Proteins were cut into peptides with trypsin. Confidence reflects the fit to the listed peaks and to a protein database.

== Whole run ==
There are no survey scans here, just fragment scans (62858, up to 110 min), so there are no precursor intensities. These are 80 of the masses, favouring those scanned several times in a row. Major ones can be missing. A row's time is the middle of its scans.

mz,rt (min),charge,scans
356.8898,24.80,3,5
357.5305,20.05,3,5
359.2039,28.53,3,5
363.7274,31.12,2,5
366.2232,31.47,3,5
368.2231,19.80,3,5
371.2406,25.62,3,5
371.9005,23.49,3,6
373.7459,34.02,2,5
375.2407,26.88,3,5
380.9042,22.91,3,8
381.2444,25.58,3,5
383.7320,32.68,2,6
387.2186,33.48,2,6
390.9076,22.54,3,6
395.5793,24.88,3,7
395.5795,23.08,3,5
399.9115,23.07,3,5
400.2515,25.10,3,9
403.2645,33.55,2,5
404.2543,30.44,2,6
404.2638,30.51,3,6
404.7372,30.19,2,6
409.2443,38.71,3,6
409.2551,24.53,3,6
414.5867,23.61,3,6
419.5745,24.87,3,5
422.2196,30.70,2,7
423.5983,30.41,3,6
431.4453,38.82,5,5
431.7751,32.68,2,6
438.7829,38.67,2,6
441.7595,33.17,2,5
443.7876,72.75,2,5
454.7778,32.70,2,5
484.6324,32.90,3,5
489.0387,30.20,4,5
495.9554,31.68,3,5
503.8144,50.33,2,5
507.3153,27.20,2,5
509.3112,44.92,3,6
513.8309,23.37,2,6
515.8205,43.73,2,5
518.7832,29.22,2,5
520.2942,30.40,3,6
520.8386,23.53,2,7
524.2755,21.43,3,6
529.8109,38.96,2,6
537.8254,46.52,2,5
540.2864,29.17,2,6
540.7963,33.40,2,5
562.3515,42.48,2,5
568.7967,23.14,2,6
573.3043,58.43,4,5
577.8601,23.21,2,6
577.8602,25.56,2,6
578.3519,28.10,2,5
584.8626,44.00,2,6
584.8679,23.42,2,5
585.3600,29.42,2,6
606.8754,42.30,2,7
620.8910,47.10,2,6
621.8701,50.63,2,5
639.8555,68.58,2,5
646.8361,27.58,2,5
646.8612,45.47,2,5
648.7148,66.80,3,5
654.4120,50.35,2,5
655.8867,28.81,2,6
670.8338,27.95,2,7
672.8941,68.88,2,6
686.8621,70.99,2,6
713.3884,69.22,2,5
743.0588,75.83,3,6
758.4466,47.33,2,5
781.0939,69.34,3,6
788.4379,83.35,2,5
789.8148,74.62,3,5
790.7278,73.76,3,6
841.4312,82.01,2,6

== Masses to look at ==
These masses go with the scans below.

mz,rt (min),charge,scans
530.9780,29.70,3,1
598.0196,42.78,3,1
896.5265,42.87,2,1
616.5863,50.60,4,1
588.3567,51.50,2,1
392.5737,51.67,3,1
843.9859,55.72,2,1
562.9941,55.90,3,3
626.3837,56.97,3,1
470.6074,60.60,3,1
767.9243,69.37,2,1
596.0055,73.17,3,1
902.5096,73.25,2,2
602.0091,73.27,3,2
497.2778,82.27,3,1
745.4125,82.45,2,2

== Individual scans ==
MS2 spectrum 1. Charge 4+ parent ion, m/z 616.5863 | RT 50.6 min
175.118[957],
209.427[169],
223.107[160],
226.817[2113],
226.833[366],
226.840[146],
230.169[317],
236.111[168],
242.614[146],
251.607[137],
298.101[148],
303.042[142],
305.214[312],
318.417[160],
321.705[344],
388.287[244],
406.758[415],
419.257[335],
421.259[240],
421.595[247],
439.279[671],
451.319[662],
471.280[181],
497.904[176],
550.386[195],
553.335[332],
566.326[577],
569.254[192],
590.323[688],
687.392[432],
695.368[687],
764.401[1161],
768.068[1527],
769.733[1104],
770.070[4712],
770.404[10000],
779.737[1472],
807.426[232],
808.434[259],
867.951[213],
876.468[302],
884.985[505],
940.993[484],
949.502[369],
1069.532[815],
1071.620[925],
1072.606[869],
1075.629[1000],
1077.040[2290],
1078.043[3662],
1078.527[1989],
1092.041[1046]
Peaks accounted for:
175.118 y1
305.214 intact tag
419.257 b2
421.259 y8^3
421.595 y8^3 13C
439.279 y5^2
553.335 y7^2
566.326 b3
590.323 y12^3
687.392 y9-NH3^2
695.368 b4
876.468 y12-NH3^2
884.985 y12^2
940.993 y13-NH3^2
949.502 y13^2
Leading candidate: [+304.2071]-GGFESYQERVEGNK[+304.2071]VR
ID confidence: 90%

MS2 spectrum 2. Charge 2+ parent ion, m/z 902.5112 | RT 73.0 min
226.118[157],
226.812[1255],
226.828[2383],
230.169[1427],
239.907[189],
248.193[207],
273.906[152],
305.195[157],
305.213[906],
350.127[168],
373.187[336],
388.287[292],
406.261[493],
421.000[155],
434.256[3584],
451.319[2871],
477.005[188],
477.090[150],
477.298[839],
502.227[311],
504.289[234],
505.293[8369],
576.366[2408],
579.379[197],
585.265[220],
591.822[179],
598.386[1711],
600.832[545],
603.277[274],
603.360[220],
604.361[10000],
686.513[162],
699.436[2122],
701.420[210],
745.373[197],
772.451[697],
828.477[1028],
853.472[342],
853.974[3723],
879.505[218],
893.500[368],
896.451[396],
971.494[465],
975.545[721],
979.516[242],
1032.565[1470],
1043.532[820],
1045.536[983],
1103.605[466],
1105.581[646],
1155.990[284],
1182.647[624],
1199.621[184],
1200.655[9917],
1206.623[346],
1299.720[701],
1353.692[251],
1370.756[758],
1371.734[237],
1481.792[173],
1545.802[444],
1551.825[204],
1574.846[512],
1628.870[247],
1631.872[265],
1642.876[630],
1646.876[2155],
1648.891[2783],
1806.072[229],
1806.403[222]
Peaks accounted for:
226.118 int. PAG
305.213 intact tag
373.187 int. PAGF
406.261 a1
434.256 b1
451.319 y1
477.298 a2
502.227 int. PAGFE
505.293 b2
576.366 a3
591.822 y8-H2O^2
598.386 y2
600.832 y8^2
603.277 int. PAGFET
604.361 b3
699.436 y3
701.420 b4
772.451 b5
828.477 y4
893.500 p-H2O^2
975.545 y5
1032.565 y6
1103.605 y7
1105.581 b8
1182.647 y8-H2O
1200.655 y8
1206.623 b9
1299.720 y9
1353.692 b10
1370.756 y10
Leading candidate: [+304.2071]-EAVPAGFETFK[+304.2071]
ID confidence: 99%

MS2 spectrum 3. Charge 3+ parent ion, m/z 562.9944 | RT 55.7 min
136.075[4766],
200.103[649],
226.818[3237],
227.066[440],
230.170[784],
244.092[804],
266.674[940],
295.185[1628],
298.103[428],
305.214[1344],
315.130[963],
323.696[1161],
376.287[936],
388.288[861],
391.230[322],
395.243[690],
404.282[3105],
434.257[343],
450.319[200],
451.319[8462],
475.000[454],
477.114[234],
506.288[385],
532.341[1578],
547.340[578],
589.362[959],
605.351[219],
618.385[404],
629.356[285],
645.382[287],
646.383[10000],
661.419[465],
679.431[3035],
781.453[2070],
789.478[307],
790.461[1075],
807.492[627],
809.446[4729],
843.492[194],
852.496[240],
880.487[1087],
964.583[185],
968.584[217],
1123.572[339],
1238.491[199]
Peaks accounted for:
136.075 immonium Y
200.103 int. AQ
244.092 int. QD
305.214 intact tag
315.130 int. AQD
376.287 a1
395.243 y4-H2O^2
404.282 b1
451.319 y1
532.341 b2
589.362 b3
618.385 a4
629.356 b4-NH3
646.383 b4
661.419 y3-H2O
679.431 y3
781.453 a5
789.478 y4-H2O
790.461 y4-NH3
807.492 y4
809.446 b5
880.487 b6
1123.572 b8
Leading candidate: [+304.2071]-VQGGYAQDLK[+304.2071]
ID confidence: 99%

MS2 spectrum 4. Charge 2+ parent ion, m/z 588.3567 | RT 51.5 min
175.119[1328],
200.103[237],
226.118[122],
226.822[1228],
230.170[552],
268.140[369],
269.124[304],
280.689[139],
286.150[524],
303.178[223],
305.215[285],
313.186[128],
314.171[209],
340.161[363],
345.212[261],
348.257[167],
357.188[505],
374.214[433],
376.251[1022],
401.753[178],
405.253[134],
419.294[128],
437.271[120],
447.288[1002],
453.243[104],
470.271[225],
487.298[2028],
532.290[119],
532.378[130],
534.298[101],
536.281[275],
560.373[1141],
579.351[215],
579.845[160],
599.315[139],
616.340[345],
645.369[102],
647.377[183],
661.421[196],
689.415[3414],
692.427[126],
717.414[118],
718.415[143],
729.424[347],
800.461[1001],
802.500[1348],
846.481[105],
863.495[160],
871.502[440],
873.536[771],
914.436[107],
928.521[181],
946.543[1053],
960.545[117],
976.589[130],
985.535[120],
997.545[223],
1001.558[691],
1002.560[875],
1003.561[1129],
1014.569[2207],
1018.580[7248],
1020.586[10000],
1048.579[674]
Peaks accounted for:
175.119 y1
286.150 y2-NH3
303.178 y2
305.215 intact tag
313.186 int. LAQ
314.171 int. AIE
348.257 a1
357.188 y3-NH3
374.214 y3
376.251 b1
419.294 a2
447.288 b2
470.271 y4-NH3
487.298 y4
532.378 a3
560.373 b3
579.351 p-H2O^2
579.845 p-NH3^2
599.315 y5-NH3
616.340 y5
661.421 a4
689.415 b4
729.424 y6
800.461 y7
802.500 b5
873.536 b6
Leading candidate: [+304.2071]-AAIELAQR
ID confidence: 99%

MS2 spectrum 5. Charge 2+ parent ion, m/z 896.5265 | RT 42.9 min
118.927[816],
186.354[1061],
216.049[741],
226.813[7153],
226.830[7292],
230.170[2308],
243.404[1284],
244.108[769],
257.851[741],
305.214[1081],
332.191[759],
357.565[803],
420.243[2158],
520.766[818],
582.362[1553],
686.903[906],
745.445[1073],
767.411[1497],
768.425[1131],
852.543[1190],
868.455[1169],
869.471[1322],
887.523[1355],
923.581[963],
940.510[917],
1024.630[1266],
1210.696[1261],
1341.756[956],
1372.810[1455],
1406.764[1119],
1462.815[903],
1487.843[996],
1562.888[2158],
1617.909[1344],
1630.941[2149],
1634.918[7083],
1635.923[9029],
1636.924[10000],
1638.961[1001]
Peaks accounted for:
305.214 intact tag
420.243 b1
582.362 y2
686.903 y7^2
768.425 y4
852.543 b2
869.471 y5
887.523 p-H2O^2
923.581 b3
940.510 y6
1024.630 b4
1210.696 b6
1372.810 y7
Leading candidate: [+304.2071]-DK[+304.2071]ATGEMK[+304.2071]
ID confidence: 99%

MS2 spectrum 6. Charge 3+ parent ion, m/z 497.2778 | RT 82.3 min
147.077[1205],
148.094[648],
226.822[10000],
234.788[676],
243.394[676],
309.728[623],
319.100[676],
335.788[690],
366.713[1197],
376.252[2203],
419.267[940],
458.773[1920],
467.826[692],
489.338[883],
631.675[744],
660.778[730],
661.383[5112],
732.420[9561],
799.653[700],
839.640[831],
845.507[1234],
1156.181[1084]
Peaks accounted for:
147.077 y2
376.252 b1
489.338 b2
661.383 b4
732.420 b5
845.507 b6
Leading candidate: [+304.2071]-AIGDAIAAGLGEGA
ID confidence: 90%

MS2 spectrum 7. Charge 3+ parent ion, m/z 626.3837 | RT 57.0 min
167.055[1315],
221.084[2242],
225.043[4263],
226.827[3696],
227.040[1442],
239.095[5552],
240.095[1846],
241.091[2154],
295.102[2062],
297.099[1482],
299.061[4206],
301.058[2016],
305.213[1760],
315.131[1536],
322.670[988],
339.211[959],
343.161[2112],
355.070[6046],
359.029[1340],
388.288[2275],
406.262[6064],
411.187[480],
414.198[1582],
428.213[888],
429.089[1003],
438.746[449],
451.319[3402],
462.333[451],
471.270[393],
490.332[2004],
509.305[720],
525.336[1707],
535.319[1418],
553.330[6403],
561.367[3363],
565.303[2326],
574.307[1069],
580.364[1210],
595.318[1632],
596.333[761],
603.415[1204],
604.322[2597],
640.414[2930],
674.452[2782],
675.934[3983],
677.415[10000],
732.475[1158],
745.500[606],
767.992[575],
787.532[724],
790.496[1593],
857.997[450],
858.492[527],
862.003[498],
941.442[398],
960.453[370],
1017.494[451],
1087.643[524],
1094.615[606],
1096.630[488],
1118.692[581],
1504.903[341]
Peaks accounted for:
305.213 intact tag
315.131 int. NEA
339.211 y3^2
343.161 b3
414.198 b4
428.213 int. NEAL
451.319 y1
535.319 b8-H2O^2
561.367 int. AGK[+304.2071]
580.364 y2
603.415 int. GK[+304.2071]L
640.414 y6^2
674.452 int. LAGK[+304.2071]
675.934 y7^2
677.415 y3
732.475 y8^2
767.992 y9^2
790.496 y4
1087.643 b8
Leading candidate: VNEALAGK[+304.2071]LPEK[+304.2071]
ID confidence: 99%

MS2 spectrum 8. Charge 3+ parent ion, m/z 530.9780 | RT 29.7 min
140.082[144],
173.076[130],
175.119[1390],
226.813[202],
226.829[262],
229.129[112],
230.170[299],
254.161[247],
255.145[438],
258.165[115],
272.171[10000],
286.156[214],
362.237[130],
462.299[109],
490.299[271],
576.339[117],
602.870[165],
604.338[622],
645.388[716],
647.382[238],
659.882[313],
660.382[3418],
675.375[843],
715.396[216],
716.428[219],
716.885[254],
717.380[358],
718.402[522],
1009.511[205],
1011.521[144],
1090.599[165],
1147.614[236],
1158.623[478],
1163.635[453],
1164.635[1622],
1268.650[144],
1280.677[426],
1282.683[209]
Peaks accounted for:
175.119 y1
254.161 y2-H2O
255.145 y2-NH3
272.171 y2
362.237 b1
462.299 a2
490.299 b2
576.339 a3
602.870 b6^2
604.338 b3
645.388 int. PK[+304.2071]D
647.382 a4
660.382 b7^2
675.375 b4
716.428 int. APK[+304.2071]D
Leading candidate: [+304.2071]-GQNAPK[+304.2071]DPR
ID confidence: 99%

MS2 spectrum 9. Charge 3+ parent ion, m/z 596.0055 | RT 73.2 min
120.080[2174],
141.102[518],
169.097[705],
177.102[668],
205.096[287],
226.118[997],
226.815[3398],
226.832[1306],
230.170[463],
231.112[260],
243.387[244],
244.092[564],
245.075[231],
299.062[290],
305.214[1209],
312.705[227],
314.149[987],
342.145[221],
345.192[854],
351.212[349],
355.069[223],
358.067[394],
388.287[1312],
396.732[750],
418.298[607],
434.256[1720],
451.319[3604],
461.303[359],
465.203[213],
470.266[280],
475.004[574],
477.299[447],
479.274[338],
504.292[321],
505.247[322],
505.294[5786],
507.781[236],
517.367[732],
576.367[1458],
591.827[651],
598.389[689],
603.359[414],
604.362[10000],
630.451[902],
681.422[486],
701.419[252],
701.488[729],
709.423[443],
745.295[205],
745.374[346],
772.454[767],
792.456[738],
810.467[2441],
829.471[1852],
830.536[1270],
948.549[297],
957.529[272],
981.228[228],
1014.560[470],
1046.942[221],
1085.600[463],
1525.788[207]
Against scan 2, this peptide measures about 18.01 Da lighter. Shared peaks include scan 2's b1, b2, b3, b4, b5, y1 and y2. Shifted by that mass: that scan's y3 to 681.422, y4 to 810.467, y5 to 957.529, y6 to 1014.560, y7 to 1085.600.
Peaks accounted for:
120.080 immonium F
141.102 int. PA-CO
169.097 int. PA
177.102 int. GF-CO
205.096 int. GF
226.118 int. PAG
231.112 int. T[-18.0106]F
305.214 intact tag
396.732 y4-H2O^2
434.256 b1
451.319 y1
470.266 y5-H2O^2
477.299 a2
479.274 y5^2
505.294 b2
507.781 y6^2
576.367 a3
591.827 y8^2
598.389 y2
604.362 b3
681.422 y3
701.419 b4
772.454 b5
792.456 y4-H2O
810.467 y4
829.471 b6
957.529 y5
1014.560 y6
1085.600 y7
Leading candidate: [+304.2071]-EAVPAGFET[-18.0106]FK[+304.2071]
ID confidence: 85%
Other candidates: something else - 15%

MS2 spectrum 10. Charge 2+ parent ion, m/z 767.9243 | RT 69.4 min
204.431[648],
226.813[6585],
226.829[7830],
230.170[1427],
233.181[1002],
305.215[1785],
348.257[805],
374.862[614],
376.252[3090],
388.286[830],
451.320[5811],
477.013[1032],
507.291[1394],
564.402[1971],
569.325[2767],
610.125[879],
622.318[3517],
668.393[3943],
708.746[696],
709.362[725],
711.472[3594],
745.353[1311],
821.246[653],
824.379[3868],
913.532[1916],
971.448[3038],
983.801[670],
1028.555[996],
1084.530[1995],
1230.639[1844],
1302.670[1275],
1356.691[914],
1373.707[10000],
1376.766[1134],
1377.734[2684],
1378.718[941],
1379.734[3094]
Peaks accounted for:
305.215 intact tag
348.257 a1
376.252 b1
451.320 y1
507.291 b2
564.402 y2
622.318 b3
711.472 y3
824.379 b5
913.532 y5
971.448 b6
1028.555 y6
1084.530 b7
Leading candidate: [+304.2071]-AMDSDFLK[+304.2071]
ID confidence: 99%

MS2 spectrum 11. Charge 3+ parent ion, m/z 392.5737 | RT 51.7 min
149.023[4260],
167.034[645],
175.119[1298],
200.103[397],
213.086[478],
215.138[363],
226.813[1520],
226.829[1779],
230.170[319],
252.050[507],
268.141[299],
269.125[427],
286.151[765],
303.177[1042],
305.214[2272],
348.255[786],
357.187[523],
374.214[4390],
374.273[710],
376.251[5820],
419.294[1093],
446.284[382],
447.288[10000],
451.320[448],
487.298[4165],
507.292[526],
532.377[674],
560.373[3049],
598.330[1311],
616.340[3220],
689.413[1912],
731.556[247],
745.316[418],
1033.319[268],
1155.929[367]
The same neutral mass as scan 4, in a different charge state and at about the same time. Shared peaks include that scan's b2, b3, b4, y1, y2, y3, y4 and y5.
Peaks accounted for:
175.119 y1
200.103 int. AQ
286.151 y2-NH3
303.177 y2
305.214 intact tag
348.255 a1
357.187 y3-NH3
374.214 y3
376.251 b1
419.294 a2
447.288 b2
487.298 y4
532.377 a3
560.373 b3
598.330 y5-H2O
616.340 y5
689.413 b4
Leading candidate: [+304.2071]-AAIELAQR
ID confidence: 99%

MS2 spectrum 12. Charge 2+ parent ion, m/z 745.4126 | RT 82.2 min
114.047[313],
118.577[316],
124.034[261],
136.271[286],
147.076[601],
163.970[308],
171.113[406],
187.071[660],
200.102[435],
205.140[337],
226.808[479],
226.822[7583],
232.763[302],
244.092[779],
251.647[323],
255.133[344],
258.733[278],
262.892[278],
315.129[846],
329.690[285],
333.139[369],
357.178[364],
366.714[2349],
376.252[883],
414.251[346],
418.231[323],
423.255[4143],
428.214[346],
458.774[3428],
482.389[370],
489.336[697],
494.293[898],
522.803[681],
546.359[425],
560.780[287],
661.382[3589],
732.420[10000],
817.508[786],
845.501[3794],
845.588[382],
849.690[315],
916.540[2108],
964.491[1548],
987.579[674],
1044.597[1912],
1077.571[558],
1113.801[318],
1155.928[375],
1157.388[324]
Same neutral mass as scan 6, at another charge and at about the same time. Shared peaks include that scan's b1, b2, b4, b5, b6 and y2.
Peaks accounted for:
147.076 y2
171.113 int. IG
187.071 int. DA
200.102 int. AAG
244.092 int. GDA
315.129 y4-H2O
333.139 y4
357.178 int. IGDA
376.252 b1
428.214 y5-H2O
489.336 b2
546.359 b3
661.382 b4
732.420 b5
817.508 a6
845.501 b6
916.540 b7
987.579 b8
1044.597 b9
Leading candidate: [+304.2071]-AIGDAIAAGLGEGA
ID confidence: 99%

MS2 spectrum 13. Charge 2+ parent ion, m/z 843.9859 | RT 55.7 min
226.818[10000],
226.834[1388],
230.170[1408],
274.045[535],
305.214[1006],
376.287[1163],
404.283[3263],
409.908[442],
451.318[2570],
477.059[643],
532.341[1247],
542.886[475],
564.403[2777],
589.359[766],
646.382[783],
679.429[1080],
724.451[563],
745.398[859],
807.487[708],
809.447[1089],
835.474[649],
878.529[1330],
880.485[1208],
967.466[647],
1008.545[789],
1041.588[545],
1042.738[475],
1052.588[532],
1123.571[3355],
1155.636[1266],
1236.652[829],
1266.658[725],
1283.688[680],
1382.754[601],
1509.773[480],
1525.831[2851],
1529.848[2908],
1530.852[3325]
Same neutral mass as scan 3, in a different charge state and at about the same time. The peaks in common include scan 3's b3, b4, b5, b6, b8, y1, y3 and y4.
Peaks accounted for:
305.214 intact tag
376.287 a1
404.283 b1
451.318 y1
532.341 b2
564.403 y2
589.359 b3
646.382 b4
679.429 y3
807.487 y4
809.447 b5
835.474 p-NH3^2
878.529 y5
880.485 b6
1008.545 b7
1041.588 y6
1123.571 b8
1155.636 y8
1236.652 b9
1266.658 y9-NH3
1283.688 y9
Leading candidate: [+304.2071]-VQGGYAQDLK[+304.2071]
ID confidence: 99%

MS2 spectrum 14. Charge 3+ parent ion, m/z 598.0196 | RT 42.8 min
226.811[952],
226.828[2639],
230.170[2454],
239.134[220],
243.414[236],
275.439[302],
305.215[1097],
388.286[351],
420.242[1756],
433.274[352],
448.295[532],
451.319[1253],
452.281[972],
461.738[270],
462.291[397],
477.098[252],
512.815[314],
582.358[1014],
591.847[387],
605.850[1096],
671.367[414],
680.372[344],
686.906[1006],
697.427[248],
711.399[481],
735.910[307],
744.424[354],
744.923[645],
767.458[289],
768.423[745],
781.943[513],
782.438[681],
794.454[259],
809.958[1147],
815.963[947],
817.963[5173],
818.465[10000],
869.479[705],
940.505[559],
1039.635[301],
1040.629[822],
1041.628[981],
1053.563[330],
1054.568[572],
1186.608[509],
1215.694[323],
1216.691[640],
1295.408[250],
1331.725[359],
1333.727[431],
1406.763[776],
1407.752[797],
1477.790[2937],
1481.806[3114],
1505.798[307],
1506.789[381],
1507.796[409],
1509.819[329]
Same neutral mass as scan 5, in a different charge state and at about the same time. Recurring here: scan 5's b1, y2, y4, y6 and y7^2.
Peaks accounted for:
305.215 intact tag
420.242 b1
451.319 y1
462.291 b3^2
512.815 b4^2
582.358 y2
605.850 b6^2
671.367 b7^2
686.906 y7^2
711.399 y3
768.423 y4
940.505 y6
Leading candidate: [+304.2071]-DK[+304.2071]ATGEMK[+304.2071]
ID confidence: 99%

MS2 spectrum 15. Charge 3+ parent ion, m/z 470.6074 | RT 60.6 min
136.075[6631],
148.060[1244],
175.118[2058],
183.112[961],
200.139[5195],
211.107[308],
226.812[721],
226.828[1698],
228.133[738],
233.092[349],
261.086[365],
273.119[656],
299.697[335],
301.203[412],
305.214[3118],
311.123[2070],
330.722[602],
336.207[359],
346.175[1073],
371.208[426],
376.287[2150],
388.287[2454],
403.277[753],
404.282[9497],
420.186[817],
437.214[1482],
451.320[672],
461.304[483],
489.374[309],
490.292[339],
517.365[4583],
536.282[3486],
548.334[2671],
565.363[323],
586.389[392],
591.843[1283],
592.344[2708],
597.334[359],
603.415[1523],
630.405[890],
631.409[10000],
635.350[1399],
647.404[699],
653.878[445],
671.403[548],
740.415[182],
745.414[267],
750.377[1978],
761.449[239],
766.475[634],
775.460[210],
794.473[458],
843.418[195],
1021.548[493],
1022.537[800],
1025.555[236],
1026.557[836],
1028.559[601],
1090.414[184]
Peaks accounted for:
175.118 y1
200.139 a2
211.107 b2-NH3
228.133 b2
273.119 y2-NH3
305.214 intact tag
330.722 b3^2
420.186 y3-NH3
437.214 y3
536.282 y4
591.843 y7^2
635.350 y5
647.404 int. K[+304.2071]DV
750.377 y6
775.460 b4
Leading candidate: NIK[+304.2071]DVVFDR
ID confidence: 99%

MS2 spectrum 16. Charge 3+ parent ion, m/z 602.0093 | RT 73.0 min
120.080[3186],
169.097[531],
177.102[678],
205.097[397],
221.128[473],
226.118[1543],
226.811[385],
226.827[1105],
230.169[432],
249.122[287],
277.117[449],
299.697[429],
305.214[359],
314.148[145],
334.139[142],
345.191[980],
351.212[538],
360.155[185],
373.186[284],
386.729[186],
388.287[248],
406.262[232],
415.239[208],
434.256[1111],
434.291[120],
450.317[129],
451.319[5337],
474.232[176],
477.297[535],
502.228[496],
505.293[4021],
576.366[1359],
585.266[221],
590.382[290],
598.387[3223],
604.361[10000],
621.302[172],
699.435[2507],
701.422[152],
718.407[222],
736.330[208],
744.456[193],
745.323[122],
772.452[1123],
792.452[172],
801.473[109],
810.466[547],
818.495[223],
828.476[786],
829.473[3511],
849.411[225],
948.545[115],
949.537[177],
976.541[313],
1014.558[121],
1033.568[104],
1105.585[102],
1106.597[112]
The same neutral mass as scan 2, at another charge and at about the same time. Shared peaks include that scan's b2, b3, b5, b8, y1, y2, y3 and y4.
Peaks accounted for:
120.080 immonium F
169.097 int. PA
177.102 int. GF-CO
205.097 int. GF
221.128 int. TF-CO
226.118 int. PAG
249.122 int. TF
277.117 int. FE
299.697 y2^2
305.214 intact tag
334.139 int. GFE
373.186 int. PAGF
406.262 a1
434.256 b1
434.291 y1-NH3
451.319 y1
477.297 a2
502.228 int. PAGFE
505.293 b2
576.366 a3
598.387 y2
604.361 b3
699.435 y3
744.456 a5
772.452 b5
801.473 a6
810.466 y4-H2O
828.476 y4
829.473 b6
948.545 a7
976.541 b7
1014.558 y6-H2O
1105.585 b8
1106.597 b8 13C
Leading candidate: [+304.2071]-EAVPAGFETFK[+304.2071]
ID confidence: 99%

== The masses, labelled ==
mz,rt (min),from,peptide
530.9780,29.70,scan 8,[+304.2071]-GQNAPK[+304.2071]DPR
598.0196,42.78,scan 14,[+304.2071]-DK[+304.2071]ATGEMK[+304.2071]
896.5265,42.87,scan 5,[+304.2071]-DK[+304.2071]ATGEMK[+304.2071]
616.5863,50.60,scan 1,[+304.2071]-GGFESYQERVEGNK[+304.2071]VR
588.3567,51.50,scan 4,[+304.2071]-AAIELAQR
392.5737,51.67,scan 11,[+304.2071]-AAIELAQR
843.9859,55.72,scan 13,[+304.2071]-VQGGYAQDLK[+304.2071]
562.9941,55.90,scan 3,[+304.2071]-VQGGYAQDLK[+304.2071]
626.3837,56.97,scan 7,VNEALAGK[+304.2071]LPEK[+304.2071]
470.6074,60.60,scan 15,NIK[+304.2071]DVVFDR
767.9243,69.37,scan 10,[+304.2071]-AMDSDFLK[+304.2071]
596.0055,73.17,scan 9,[+304.2071]-EAVPAGFET[-18.0106]FK[+304.2071]
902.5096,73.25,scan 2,[+304.2071]-EAVPAGFETFK[+304.2071]
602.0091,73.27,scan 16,[+304.2071]-EAVPAGFETFK[+304.2071]
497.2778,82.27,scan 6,[+304.2071]-AIGDAIAAGLGEGA
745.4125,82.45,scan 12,[+304.2071]-AIGDAIAAGLGEGA